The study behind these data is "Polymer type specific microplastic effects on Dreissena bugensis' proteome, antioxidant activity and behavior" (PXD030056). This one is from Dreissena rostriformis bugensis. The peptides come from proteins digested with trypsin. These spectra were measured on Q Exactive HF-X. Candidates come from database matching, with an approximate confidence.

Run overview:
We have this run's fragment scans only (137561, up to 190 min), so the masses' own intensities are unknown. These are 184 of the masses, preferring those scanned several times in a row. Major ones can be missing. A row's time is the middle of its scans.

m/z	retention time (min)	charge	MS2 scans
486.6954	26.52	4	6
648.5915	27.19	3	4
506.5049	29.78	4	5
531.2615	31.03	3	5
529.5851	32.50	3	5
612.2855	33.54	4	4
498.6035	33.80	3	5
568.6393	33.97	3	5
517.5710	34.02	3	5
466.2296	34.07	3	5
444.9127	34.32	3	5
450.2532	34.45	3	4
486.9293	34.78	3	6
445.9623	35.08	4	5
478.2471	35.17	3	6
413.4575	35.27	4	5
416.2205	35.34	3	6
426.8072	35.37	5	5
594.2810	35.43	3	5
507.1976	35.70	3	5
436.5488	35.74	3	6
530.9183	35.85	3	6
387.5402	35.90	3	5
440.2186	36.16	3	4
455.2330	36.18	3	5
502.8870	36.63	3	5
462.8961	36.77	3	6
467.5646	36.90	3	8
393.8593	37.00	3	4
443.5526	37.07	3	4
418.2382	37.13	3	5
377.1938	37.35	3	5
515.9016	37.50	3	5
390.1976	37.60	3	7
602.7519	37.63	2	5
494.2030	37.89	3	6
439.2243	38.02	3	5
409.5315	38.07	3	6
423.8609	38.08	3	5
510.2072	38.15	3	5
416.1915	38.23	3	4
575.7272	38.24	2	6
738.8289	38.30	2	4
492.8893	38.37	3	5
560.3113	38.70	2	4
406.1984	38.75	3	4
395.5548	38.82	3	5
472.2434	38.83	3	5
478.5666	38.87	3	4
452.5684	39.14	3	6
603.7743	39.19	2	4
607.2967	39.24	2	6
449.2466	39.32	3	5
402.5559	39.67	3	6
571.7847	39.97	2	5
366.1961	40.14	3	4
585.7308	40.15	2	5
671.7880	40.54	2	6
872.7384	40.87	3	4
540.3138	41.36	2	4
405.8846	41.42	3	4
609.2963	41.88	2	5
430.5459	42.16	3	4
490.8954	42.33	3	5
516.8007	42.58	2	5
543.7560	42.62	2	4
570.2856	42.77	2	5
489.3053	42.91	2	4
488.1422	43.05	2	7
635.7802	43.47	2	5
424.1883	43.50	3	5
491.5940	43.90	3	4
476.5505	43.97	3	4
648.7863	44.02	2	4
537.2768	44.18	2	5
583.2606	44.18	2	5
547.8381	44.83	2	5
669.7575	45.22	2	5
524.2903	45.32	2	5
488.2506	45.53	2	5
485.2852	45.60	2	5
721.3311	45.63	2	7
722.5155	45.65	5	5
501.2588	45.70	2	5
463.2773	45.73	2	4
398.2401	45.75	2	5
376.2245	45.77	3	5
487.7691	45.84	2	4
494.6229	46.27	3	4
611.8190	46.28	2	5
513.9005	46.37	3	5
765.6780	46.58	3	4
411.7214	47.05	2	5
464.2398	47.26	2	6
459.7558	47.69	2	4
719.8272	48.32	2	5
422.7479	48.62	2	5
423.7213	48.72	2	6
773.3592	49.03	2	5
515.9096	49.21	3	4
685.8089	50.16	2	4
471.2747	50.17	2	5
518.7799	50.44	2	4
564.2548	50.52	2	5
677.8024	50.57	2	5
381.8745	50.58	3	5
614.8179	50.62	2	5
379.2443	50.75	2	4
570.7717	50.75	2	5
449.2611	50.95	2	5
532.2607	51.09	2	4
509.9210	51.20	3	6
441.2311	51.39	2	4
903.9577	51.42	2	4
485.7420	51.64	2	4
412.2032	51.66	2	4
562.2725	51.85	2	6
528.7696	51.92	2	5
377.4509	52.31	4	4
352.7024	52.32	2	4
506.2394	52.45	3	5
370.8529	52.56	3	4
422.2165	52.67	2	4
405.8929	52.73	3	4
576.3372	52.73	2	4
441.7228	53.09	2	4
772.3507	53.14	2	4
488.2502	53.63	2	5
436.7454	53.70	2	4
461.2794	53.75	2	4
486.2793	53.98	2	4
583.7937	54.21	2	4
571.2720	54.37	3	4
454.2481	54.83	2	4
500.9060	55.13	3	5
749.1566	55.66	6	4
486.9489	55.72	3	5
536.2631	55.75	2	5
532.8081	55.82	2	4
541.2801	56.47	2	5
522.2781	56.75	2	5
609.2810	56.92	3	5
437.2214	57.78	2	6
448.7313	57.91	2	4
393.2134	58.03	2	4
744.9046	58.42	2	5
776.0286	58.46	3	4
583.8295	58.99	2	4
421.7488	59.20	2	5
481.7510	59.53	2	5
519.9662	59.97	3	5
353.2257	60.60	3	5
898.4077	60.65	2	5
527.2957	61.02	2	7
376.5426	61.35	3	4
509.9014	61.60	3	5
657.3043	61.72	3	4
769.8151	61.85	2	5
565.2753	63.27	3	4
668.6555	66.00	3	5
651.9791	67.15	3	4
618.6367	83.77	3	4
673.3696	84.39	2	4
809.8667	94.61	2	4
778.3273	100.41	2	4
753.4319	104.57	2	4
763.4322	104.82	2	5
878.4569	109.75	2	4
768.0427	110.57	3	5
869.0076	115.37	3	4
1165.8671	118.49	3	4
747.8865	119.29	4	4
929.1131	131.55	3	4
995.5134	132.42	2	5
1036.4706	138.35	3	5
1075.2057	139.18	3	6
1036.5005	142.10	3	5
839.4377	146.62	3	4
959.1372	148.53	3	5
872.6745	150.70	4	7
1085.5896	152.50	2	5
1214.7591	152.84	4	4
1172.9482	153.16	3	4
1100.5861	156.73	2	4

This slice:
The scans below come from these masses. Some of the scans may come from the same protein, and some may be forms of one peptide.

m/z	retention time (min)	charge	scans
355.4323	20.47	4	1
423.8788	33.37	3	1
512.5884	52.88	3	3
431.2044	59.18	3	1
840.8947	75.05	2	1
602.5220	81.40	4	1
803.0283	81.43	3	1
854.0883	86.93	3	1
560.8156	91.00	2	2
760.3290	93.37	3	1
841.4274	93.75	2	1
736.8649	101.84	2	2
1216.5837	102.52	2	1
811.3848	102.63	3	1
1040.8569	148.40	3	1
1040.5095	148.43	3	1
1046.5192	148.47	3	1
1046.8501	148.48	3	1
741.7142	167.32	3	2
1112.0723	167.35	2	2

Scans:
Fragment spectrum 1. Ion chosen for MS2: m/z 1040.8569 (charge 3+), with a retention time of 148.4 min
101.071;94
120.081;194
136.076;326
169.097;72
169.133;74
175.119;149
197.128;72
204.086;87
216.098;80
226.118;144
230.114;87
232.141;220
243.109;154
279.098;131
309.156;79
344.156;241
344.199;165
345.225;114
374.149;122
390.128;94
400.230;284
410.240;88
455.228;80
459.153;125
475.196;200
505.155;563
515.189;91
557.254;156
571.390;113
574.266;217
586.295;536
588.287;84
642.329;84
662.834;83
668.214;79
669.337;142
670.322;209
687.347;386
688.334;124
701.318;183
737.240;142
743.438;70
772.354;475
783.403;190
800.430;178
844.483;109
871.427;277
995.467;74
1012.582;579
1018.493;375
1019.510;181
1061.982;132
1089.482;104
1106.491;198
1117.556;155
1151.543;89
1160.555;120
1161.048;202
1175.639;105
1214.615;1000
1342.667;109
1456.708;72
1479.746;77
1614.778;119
Ion assignments: 175.119 = y1; 400.230 = y4; 586.295 = y6; 701.318 = y7; 772.354 = y8; 871.427 = y9; 1018.493 = y10; 1117.556 = y11; 1214.615 = y12; 1342.667 = y13; 1456.708 = y14; 1614.778 = y16; 1160.555 = y23++; 216.098 = b2; 344.156 = b3; 475.196 = b4; 574.266 = b5; 687.347 = b6; 800.430 = b7; 662.834 = y13-H2O++; 1151.543 = y23-H2O++; 669.337 = b6-H2O; 670.322 = b6-NH3; 783.403 = b7-NH3; 169.097 = internal-PA; 169.133 = internal-PV-CO; 197.128 = internal-PV; 226.118 = internal-QP; 230.114 = internal-AGT; 243.109 = internal-NQ; 344.199 = internal-MVL; 374.149 = internal-NQM; 101.071 = Q immonium; 120.081 = F immonium; 1161.048 = y23++ M+1
Proposed peptide: TNQMVLIPAGTFTMGTNQPVFVADGEGPAR selected as M+1 (fairly confident, 90%)

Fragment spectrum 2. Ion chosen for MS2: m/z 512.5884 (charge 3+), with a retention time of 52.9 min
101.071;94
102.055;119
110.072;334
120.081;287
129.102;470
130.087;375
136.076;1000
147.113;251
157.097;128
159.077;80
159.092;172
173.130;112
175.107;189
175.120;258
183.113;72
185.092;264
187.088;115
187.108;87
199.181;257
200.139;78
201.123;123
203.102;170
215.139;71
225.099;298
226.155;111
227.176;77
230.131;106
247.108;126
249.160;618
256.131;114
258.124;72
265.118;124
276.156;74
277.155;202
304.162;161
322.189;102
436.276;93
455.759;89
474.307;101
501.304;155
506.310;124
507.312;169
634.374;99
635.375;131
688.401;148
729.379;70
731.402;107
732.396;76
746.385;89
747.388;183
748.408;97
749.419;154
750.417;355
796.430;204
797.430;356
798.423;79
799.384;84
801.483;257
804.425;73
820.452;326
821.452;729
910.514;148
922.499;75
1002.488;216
Ion assignments: 147.113 = y1; 276.156 = y2; 501.304 = y4; 1002.488 = y9; 277.155 = b2; 129.102 = y1-H2O; 130.087 = y1-NH3; 249.160 = a2; 102.055 = E immonium; 136.076 = Y immonium; 159.092 = W immonium
Proposed peptide: LYAWGNSENPKEK (fairly confident, 90%)

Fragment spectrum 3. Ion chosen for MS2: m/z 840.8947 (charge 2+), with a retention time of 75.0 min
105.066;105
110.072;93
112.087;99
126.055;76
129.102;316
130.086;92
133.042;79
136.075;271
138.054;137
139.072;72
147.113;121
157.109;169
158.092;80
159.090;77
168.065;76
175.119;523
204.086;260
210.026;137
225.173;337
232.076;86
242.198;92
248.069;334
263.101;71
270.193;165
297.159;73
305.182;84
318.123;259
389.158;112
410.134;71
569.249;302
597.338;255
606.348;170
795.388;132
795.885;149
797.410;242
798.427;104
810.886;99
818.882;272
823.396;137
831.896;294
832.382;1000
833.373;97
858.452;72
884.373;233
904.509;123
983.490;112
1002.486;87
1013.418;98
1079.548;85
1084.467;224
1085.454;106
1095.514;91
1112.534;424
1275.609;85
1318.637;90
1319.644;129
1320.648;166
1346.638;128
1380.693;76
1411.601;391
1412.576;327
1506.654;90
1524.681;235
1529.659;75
Ion assignments: no assignments
Proposed peptide: not identified

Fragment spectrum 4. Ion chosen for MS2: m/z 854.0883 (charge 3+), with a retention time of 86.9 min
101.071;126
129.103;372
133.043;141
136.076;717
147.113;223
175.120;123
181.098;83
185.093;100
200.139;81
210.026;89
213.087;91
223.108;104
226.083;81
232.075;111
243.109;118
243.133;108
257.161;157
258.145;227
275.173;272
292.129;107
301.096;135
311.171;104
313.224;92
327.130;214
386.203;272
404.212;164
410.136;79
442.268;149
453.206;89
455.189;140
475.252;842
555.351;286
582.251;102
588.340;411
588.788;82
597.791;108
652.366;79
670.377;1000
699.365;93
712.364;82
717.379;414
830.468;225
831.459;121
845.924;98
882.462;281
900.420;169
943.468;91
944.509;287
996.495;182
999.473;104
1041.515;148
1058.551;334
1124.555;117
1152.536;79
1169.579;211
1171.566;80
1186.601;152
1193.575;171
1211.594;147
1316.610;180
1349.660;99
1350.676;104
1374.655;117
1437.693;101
Ion assignments: 147.113 = y1; 275.173 = y2; 404.212 = y3; 475.252 = y4; 588.340 = y5; 717.379 = y6; 830.468 = y7; 944.509 = y8; 1058.551 = y9; 1186.601 = y10; 1349.660 = y11; 200.139 = b2; 313.224 = b3; 442.268 = b4; 555.351 = b5; 670.377 = b6; 882.462 = b8; 996.495 = b9; 1124.555 = b10; 1211.594 = b11; 1374.655 = b12; 129.103 = y1-H2O; 257.161 = y2-H2O; 258.145 = y2-NH3; 386.203 = y3-H2O; 699.365 = y6-H2O; 1041.515 = y9-NH3; 1169.579 = y10-NH3; 652.366 = b6-H2O; 1193.575 = b11-H2O; 597.791 = b11-NH3++; 185.093 = internal-DP-CO; 213.087 = internal-DP; 243.109 = internal-NQ; 243.133 = internal-LE; 292.129 = internal-YQ; 327.130 = internal-PDN; 455.189 = internal-PDNQ; 101.071 = Q immonium; 136.076 = Y immonium
Proposed peptide: KALELDPDNQSYQNNLEIAEQK (confident, 99%)

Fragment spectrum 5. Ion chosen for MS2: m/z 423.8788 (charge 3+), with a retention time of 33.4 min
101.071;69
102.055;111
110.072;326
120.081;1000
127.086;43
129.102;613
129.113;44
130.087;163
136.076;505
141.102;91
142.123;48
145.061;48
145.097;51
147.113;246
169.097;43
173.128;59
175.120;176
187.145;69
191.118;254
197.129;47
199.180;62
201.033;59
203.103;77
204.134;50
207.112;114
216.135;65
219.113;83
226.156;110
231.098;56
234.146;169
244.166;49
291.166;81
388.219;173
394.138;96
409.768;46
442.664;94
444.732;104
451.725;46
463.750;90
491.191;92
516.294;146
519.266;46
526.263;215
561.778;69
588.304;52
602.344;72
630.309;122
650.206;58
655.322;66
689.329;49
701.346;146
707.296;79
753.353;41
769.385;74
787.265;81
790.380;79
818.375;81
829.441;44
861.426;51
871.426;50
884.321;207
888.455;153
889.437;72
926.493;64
Ion assignments: 147.113 = y1; 234.146 = y2; 588.304 = y5; 888.455 = y8; 444.732 = y8++; 526.263 = y9++; 561.778 = y10++; 219.113 = b2; 129.102 = y1-H2O; 130.087 = y1-NH3; 216.135 = y2-H2O; 871.426 = y8-NH3; 889.437 = b8-H2O; 191.118 = a2; 145.061 = internal-GS; 101.071 = Q immonium; 102.055 = E immonium; 120.081 = F immonium; 129.113 = R immonium; 136.076 = Y immonium
Proposed peptide: FAYGSRPQESK (confident, 99%)

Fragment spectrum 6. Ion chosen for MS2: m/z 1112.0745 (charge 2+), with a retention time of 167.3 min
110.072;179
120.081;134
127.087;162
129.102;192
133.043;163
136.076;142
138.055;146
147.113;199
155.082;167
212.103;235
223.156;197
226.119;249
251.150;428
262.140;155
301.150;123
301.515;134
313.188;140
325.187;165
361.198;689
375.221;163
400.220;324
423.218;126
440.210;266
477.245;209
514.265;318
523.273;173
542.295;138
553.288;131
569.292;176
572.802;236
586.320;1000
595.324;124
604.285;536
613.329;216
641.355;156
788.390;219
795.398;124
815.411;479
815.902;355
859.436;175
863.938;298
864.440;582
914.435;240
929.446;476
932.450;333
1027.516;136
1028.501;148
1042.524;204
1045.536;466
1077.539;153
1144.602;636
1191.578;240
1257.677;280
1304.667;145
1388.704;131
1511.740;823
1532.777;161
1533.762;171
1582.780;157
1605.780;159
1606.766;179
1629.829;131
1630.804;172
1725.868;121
Ion assignments: no assignments
Proposed peptide: unidentified

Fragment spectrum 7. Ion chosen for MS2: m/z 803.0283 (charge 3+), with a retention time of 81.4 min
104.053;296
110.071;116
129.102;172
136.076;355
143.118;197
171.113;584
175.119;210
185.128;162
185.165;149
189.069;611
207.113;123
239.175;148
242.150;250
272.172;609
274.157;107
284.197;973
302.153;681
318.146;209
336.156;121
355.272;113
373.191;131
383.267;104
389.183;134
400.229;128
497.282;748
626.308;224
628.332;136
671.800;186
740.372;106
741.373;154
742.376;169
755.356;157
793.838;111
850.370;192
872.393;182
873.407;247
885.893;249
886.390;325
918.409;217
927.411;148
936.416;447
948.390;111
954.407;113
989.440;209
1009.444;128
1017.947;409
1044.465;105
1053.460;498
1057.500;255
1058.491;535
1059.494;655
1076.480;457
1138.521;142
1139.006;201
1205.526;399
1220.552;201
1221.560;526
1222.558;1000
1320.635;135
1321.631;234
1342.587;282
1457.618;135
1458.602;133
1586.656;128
Ion assignments: no assignments
Proposed peptide: unassigned

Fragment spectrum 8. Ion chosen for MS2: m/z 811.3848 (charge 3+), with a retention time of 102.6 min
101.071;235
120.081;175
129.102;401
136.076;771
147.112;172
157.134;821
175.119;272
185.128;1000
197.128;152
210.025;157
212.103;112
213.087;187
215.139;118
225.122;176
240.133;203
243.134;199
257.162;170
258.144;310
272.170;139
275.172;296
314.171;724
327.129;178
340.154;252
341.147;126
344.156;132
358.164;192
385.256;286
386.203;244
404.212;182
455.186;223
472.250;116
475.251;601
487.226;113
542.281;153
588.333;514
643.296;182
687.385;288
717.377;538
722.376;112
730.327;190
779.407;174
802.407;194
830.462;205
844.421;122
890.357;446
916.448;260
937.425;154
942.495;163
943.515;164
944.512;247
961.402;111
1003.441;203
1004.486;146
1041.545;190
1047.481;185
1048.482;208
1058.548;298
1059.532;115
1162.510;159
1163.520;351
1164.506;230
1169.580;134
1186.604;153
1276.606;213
Compared with scan 4, the neutral mass is about 128.11 Da lighter. The peaks in common include scan 4's y3, y4, y5, y6, y7, y8, y9 and y10.
Ion assignments: 147.112 = y1; 275.172 = y2; 404.212 = y3; 475.251 = y4; 588.333 = y5; 717.377 = y6; 830.462 = y7; 944.512 = y8; 1058.548 = y9; 1186.604 = y10; 185.128 = b2; 314.171 = b3; 542.281 = b5; 129.102 = y1-H2O; 257.162 = y2-H2O; 258.144 = y2-NH3; 386.203 = y3-H2O; 1169.580 = y10-NH3; 937.425 = y16-NH3++; 157.134 = a2; 213.087 = internal-DP; 215.139 = internal-LE-CO; 225.122 = internal-LE-H2O; 243.134 = internal-LE; 327.129 = internal-PDN; 358.164 = internal-ELD; 455.186 = internal-PDNQ; 101.071 = Q immonium; 136.076 = Y immonium
Proposed peptide: ALELDPDNQSYQNNLEIAEQK (fairly confident, 90%)

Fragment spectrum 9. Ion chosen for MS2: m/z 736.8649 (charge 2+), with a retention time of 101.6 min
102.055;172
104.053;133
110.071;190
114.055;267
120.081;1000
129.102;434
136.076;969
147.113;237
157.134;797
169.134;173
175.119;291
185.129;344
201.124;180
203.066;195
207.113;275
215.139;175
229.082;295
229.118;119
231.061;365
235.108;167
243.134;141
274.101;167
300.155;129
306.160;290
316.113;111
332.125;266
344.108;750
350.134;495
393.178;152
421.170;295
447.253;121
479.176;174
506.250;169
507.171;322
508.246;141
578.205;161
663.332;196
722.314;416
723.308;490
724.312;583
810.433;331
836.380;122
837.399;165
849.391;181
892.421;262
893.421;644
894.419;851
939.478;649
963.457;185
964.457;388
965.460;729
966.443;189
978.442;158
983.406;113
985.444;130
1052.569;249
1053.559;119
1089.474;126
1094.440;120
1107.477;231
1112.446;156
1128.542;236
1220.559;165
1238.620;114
Ion assignments: no assignments
Proposed peptide: unidentified

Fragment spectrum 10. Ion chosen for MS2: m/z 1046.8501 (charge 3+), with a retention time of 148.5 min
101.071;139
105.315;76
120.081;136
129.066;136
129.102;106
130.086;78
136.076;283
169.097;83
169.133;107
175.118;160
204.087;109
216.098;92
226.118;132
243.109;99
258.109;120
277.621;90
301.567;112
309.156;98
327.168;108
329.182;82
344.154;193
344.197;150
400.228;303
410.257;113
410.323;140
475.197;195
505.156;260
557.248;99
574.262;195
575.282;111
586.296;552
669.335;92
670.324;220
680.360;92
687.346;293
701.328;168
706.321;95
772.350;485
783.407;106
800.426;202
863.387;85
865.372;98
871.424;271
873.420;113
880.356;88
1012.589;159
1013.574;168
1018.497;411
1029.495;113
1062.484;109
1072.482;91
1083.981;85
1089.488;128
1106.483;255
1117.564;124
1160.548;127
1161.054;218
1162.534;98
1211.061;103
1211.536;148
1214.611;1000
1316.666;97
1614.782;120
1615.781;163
Ion assignments: 175.118 = y1; 400.228 = y4; 586.296 = y6; 701.328 = y7; 772.350 = y8; 871.424 = y9; 1018.497 = y10; 1117.564 = y11; 1214.611 = y12; 1614.782 = y16; 216.098 = b2; 344.154 = b3; 475.197 = b4; 574.262 = b5; 687.346 = b6; 800.426 = b7; 557.248 = b5-NH3; 669.335 = b6-H2O; 670.324 = b6-NH3; 783.407 = b7-NH3; 129.066 = internal-AG; 169.097 = internal-PA; 226.118 = internal-QP; 243.109 = internal-NQ; 327.168 = internal-PAGT; 344.197 = internal-MVL; 575.282 = internal-PAGTFT; 101.071 = Q immonium; 120.081 = F immonium; 1615.781 = y16 M+1
Proposed peptide: TNQMVLIPAGTFTM(+15.99)GTNQPVFVADGEGPAR selected as M+3 (leaning, 70%); or TNQMVLIP(+15.99)AGTFTMGTNQPVFVADGEGPAR selected as M+3 (doubtful, 25%)

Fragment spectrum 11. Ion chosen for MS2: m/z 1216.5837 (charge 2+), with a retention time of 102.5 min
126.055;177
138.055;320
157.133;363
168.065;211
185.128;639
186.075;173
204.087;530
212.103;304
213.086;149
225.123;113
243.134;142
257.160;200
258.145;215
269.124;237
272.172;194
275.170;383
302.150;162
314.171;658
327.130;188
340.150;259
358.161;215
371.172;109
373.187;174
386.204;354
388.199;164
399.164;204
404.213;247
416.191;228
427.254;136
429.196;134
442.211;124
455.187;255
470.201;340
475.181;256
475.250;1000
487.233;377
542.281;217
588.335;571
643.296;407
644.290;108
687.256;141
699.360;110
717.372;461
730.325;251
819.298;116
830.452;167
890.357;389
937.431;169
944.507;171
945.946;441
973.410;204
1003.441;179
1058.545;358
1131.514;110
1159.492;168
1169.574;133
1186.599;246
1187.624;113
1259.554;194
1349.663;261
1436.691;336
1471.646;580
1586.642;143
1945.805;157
The same neutral mass as scan 8, at another charge and at about the same time. The peaks in common include that scan's y3, y4, y5, y6, y7, y8, y9 and y10.
Ion assignments: 275.170 = y2; 404.213 = y3; 475.250 = y4; 588.335 = y5; 717.372 = y6; 830.452 = y7; 944.507 = y8; 1058.545 = y9; 1186.599 = y10; 1349.663 = y11; 1436.691 = y12; 945.946 = y16++; 1003.441 = y17++; 185.128 = b2; 314.171 = b3; 427.254 = b4; 542.281 = b5; 257.160 = y2-H2O; 258.145 = y2-NH3; 386.204 = y3-H2O; 699.360 = y6-H2O; 1169.574 = y10-NH3; 937.431 = y16-NH3++; 1471.646 = b13-NH3; 157.133 = a2; 213.086 = internal-DP; 225.123 = internal-LE-H2O; 243.134 = internal-LE; 327.130 = internal-PDN; 340.150 = internal-ELD-H2O; 358.161 = internal-ELD; 455.187 = internal-PDNQ
Proposed peptide: ALELDPDNQSYQNNLEIAEQK (confident, 99%)

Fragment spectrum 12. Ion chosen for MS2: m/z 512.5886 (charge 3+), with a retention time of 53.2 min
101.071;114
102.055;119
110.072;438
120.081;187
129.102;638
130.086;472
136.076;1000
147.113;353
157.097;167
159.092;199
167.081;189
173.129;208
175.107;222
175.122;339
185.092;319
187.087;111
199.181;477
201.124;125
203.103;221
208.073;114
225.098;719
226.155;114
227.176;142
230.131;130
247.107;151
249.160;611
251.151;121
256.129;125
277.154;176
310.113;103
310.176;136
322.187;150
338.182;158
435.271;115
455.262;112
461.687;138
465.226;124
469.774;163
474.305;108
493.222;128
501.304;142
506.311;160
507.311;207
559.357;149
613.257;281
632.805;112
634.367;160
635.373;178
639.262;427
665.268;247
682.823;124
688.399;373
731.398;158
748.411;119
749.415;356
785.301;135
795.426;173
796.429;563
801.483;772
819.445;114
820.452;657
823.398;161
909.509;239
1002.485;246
Same precursor as scan 2 and at about the same time. The peaks in common include scan 2's b2, y1, y4 and y9.
Ion assignments: 147.113 = y1; 501.304 = y4; 1002.485 = y9; 277.154 = b2; 129.102 = y1-H2O; 130.086 = y1-NH3; 249.160 = a2; 102.055 = E immonium; 136.076 = Y immonium; 159.092 = W immonium
Proposed peptide: LYAWGNSENPKEK (fairly confident, 90%)
Likely interfering peptide: SHLETLGIR [z=2] - 225.098 = b2; 338.182 = b3; 559.357 = y5; 688.399 = y6; 801.483 = y7

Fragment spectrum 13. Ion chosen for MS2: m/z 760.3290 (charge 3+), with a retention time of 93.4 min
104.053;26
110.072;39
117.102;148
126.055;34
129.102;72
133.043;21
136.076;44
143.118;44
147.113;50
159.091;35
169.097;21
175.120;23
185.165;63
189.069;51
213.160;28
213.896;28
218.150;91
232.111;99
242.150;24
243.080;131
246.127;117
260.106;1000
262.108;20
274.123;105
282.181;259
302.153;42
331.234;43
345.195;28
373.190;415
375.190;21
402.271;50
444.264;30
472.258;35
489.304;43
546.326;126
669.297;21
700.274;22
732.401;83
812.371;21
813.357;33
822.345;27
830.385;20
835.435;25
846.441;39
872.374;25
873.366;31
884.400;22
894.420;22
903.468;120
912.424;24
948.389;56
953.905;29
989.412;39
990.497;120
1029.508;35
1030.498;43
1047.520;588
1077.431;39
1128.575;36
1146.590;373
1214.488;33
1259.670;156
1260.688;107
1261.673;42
Ion assignments: no assignments
Proposed peptide: unidentified

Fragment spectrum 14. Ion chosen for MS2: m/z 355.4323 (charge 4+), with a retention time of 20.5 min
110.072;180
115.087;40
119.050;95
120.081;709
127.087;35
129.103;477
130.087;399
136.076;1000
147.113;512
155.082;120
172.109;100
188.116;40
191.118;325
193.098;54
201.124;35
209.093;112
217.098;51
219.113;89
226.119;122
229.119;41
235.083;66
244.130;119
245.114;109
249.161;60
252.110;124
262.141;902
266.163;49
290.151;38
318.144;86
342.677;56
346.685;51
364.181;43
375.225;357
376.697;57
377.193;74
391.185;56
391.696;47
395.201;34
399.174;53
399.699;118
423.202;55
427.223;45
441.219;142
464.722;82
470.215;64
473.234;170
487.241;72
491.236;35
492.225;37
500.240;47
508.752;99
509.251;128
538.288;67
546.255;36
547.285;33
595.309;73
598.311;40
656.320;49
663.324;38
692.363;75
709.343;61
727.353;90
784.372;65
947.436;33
Ion assignments: 147.113 = y1; 262.141 = y2; 375.225 = y3; 188.116 = y3++; 538.288 = y4; 464.722 = y7++; 129.103 = y1-H2O; 130.087 = y1-NH3; 244.130 = y2-H2O; 245.114 = y2-NH3; 201.124 = internal-LD-CO; 229.119 = internal-LD; 120.081 = F immonium; 136.076 = Y immonium
Proposed peptide: KM(+15.99)TINEFYLDK selected as M+1 (confident, 99%)

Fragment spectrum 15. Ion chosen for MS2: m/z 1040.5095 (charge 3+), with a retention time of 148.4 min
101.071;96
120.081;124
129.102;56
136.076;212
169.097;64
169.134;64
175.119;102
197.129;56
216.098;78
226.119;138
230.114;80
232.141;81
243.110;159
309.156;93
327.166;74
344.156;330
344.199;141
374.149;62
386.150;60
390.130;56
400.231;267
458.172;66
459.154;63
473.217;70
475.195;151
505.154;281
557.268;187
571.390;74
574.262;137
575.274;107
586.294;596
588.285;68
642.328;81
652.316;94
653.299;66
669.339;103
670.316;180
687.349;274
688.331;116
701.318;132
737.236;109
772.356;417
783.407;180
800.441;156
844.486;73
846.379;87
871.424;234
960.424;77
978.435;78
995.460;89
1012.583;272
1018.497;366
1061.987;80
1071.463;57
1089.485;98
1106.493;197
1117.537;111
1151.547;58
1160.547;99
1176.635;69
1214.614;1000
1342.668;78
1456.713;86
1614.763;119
Ion assignments: 175.119 = y1; 400.231 = y4; 586.294 = y6; 701.318 = y7; 772.356 = y8; 871.424 = y9; 1018.497 = y10; 1214.614 = y12; 1342.668 = y13; 1456.713 = y14; 1614.763 = y16; 1160.547 = y23++; 216.098 = b2; 344.156 = b3; 475.195 = b4; 574.262 = b5; 687.349 = b6; 800.441 = b7; 1151.547 = y23-H2O++; 458.172 = b4-NH3; 669.339 = b6-H2O; 670.316 = b6-NH3; 783.407 = b7-NH3; 169.097 = internal-PA; 169.134 = internal-PV-CO; 197.129 = internal-PV; 226.119 = internal-QP; 230.114 = internal-AGT; 243.110 = internal-NQ; 327.166 = internal-PAGT; 344.199 = internal-MVL; 374.149 = internal-NQM; 473.217 = internal-NQMV; 101.071 = Q immonium; 120.081 = F immonium
Proposed peptide: TNQMVLIPAGTFTMGTNQPVFVADGEGPAR (confident, 99%)

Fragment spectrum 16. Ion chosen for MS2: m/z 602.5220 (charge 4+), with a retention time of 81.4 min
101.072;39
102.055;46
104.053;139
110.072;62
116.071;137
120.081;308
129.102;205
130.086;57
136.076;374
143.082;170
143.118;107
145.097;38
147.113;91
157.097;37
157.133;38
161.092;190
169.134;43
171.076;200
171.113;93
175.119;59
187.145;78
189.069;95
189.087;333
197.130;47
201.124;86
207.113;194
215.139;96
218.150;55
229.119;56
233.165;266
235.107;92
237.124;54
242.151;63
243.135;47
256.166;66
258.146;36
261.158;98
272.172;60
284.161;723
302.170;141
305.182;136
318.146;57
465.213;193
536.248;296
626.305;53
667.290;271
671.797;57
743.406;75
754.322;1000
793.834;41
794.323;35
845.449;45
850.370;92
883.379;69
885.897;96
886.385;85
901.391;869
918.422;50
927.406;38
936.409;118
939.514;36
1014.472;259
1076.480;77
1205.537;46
Ion assignments: no assignments
Proposed peptide: no peptide assigned

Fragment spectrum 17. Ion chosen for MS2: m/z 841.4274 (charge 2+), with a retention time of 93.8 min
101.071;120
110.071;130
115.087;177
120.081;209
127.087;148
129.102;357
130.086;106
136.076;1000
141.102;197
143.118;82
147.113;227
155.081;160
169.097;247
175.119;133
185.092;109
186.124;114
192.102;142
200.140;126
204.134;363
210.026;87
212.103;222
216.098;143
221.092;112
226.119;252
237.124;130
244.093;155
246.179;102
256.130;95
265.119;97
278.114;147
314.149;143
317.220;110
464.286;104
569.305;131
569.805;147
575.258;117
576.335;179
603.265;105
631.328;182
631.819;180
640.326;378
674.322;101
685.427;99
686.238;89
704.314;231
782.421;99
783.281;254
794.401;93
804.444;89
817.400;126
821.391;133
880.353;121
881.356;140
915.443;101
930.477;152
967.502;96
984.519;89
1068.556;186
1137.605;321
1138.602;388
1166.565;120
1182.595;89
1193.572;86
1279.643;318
Ion assignments: 147.113 = y1; 204.134 = y2; 317.220 = y3; 576.335 = y6; 804.444 = y8; 967.502 = y9; 1068.556 = y10; 1182.595 = y11; 1279.643 = y12; 640.326 = y12++; 129.102 = y1-H2O; 130.086 = y1-NH3; 186.124 = y2-H2O; 631.328 = y12-H2O++; 631.819 = y12-NH3++; 314.149 = b3-H2O; 256.130 = internal-SPA; 120.081 = F immonium; 136.076 = Y immonium
Proposed peptide: FSPAPNTYDLGTTIGK (confident, 99%)

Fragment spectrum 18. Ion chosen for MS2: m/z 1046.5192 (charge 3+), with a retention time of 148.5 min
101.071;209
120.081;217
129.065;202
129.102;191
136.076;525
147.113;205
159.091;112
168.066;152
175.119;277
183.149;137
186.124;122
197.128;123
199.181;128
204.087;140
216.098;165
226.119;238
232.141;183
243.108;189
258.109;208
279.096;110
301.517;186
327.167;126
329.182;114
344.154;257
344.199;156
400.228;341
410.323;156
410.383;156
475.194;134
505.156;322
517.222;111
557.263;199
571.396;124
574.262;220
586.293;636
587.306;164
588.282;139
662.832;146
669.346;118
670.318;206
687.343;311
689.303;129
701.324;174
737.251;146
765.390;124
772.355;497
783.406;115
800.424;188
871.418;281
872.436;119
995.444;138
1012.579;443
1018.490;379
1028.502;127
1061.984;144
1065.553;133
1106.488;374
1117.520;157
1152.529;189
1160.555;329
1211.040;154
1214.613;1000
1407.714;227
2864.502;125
Ion assignments: 175.119 = y1; 400.228 = y4; 586.293 = y6; 701.324 = y7; 772.355 = y8; 871.418 = y9; 1018.490 = y10; 1214.613 = y12; 216.098 = b2; 344.154 = b3; 475.194 = b4; 574.262 = b5; 687.343 = b6; 800.424 = b7; 662.832 = y13-H2O++; 669.346 = b6-H2O; 670.318 = b6-NH3; 783.406 = b7-NH3; 129.065 = internal-AG; 197.128 = internal-PV; 226.119 = internal-QP; 243.108 = internal-NQ; 327.167 = internal-PAGT; 344.199 = internal-MVL; 101.071 = Q immonium; 120.081 = F immonium
Proposed peptide: TNQMVLIPAGTFTM(+15.99)GTNQPVFVADGEGPAR selected as M+2 (leaning, 75%); or TNQMVLIP(+15.99)AGTFTMGTNQPVFVADGEGPAR selected as M+2 (doubtful, 10%)

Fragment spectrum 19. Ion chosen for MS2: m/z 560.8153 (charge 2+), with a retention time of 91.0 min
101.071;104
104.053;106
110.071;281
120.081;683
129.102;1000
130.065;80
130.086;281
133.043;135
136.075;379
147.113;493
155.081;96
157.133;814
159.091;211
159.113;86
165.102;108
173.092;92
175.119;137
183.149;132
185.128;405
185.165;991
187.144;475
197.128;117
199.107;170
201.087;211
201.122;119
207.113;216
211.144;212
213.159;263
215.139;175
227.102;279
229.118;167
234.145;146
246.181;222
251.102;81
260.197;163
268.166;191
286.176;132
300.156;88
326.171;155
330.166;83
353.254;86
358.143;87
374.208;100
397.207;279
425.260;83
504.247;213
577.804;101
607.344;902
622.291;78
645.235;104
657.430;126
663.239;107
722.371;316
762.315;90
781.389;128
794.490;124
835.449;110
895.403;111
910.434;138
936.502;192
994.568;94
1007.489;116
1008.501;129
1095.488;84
Ion assignments: 147.113 = y1; 234.145 = y2; 397.207 = y3; 607.344 = y5; 722.371 = y6; 835.449 = y7; 936.502 = y8; 185.128 = b2; 286.176 = b3; 129.102 = y1-H2O; 130.086 = y1-NH3; 268.166 = b3-H2O; 157.133 = a2; 326.171 = internal-IDP; 330.166 = internal-TID; 374.208 = internal-PLY; 136.075 = Y immonium
Proposed peptide: ALTIDPLYSK (confident, 99%)

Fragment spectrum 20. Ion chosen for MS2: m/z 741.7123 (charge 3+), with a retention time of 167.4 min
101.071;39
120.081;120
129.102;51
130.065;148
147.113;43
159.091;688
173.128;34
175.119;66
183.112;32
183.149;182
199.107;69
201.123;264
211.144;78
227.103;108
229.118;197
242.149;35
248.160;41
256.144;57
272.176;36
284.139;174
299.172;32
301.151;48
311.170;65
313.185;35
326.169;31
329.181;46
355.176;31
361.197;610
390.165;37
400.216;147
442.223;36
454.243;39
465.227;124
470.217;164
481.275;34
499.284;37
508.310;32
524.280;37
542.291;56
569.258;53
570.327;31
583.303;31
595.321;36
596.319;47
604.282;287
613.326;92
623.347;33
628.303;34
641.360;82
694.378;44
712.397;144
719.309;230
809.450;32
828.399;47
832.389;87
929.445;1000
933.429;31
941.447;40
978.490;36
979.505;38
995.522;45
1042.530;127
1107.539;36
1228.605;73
Ion assignments: no assignments
Proposed peptide: none found

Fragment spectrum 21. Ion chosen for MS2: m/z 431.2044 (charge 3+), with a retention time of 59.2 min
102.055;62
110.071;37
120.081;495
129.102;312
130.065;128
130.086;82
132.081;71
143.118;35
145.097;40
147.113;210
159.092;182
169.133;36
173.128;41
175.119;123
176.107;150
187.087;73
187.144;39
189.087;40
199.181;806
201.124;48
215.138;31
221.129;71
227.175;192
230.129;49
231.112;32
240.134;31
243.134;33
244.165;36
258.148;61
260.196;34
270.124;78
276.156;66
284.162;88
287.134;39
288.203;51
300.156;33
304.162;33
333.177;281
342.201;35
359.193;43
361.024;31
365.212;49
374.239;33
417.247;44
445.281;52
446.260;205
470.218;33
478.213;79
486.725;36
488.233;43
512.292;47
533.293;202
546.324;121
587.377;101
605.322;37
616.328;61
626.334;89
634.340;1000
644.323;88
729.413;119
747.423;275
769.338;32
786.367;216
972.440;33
Ion assignments: no assignments
Proposed peptide: unknown

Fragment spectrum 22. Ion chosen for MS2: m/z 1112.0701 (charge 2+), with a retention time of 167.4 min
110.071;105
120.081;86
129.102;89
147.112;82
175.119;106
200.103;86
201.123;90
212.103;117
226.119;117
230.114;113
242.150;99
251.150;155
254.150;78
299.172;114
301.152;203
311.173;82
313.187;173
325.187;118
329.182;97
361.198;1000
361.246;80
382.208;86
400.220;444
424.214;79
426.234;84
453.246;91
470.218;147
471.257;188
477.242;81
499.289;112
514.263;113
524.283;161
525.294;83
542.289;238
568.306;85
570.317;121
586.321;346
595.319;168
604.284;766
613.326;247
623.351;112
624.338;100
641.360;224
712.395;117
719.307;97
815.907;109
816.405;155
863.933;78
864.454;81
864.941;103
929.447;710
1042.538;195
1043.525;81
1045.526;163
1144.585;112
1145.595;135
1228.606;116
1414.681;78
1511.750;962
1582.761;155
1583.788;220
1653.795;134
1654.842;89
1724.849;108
Ion assignments: no assignments
Proposed peptide: unidentified

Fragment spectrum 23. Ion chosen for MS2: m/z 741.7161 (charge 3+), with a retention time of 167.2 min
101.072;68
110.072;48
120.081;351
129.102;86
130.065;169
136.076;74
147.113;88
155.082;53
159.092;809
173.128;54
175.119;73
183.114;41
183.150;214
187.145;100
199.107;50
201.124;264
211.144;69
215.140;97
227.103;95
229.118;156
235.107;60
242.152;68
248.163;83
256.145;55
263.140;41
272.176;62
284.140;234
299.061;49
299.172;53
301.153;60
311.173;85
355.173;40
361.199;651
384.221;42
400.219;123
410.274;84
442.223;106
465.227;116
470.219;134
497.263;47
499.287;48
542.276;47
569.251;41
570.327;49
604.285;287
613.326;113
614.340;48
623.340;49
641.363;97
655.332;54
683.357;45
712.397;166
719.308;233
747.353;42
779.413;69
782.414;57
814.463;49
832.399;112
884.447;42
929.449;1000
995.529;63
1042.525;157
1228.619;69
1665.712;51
Ion assignments: no assignments
Proposed peptide: no reliable match

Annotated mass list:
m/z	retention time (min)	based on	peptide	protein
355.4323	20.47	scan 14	KM(+15.99)TINEFYLDK selected as M+1	Sulfatase-modifying factor enzyme-like domain-containing protein (A0A9D4GU48)
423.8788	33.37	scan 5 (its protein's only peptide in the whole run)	FAYGSRPQESK	Transglutaminase-like domain-containing protein (A0A9D4EDV7) (rests on one peptide)
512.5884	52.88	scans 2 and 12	LYAWGNSENPKEK	Sulfatase-modifying factor enzyme-like domain-containing protein (A0A9D4GU48)
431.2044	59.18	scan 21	unknown	-
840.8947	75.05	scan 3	unknown	-
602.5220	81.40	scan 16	unknown	-
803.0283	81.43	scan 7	unknown	-
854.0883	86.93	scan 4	KALELDPDNQSYQNNLEIAEQK	SGTA homodimerisation domain-containing protein (A0A9D3Y5L1)
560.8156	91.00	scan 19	ALTIDPLYSK	SGTA homodimerisation domain-containing protein (A0A9D3Y5L1)
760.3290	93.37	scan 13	unknown	-
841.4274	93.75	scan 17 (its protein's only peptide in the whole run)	FSPAPNTYDLGTTIGK	Uncharacterized protein (A0A9D4H1Y1) (rests on one peptide)
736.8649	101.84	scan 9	unknown	-
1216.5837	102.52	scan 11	ALELDPDNQSYQNNLEIAEQK	SGTA homodimerisation domain-containing protein (A0A9D3Y5L1)
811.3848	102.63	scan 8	ALELDPDNQSYQNNLEIAEQK	SGTA homodimerisation domain-containing protein (A0A9D3Y5L1)
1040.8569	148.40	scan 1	TNQMVLIPAGTFTMGTNQPVFVADGEGPAR selected as M+1	Sulfatase-modifying factor enzyme-like domain-containing protein (A0A9D4GU48)
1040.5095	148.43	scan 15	TNQMVLIPAGTFTMGTNQPVFVADGEGPAR	Sulfatase-modifying factor enzyme-like domain-containing protein (A0A9D4GU48)
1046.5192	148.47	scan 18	TNQMVLIPAGTFTM(+15.99)GTNQPVFVADGEGPAR selected as M+2 (site uncertain)	Sulfatase-modifying factor enzyme-like domain-containing protein (A0A9D4GU48)
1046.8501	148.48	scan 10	TNQMVLIPAGTFTM(+15.99)GTNQPVFVADGEGPAR selected as M+3 (site uncertain)	Sulfatase-modifying factor enzyme-like domain-containing protein (A0A9D4GU48)
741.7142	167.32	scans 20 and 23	unknown	-
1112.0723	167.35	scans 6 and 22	unknown	-

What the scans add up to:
- Scans 1, 2, 10, 12, 14, 15 and 18: 3 peptides of Sulfatase-modifying factor enzyme-like domain-containing protein (DPMN_121736, A0A9D4GU48, Dreissena polymorpha). These scans cover residues 80-120 and 235-247 of its 370 residues.
- Scans 4, 8, 11 and 19: 3 peptides of SGTA homodimerisation domain-containing protein (DPMN_081210, A0A9D3Y5L1, Dreissena polymorpha). These scans cover residues 154-163 and 187-208 of its 323 residues.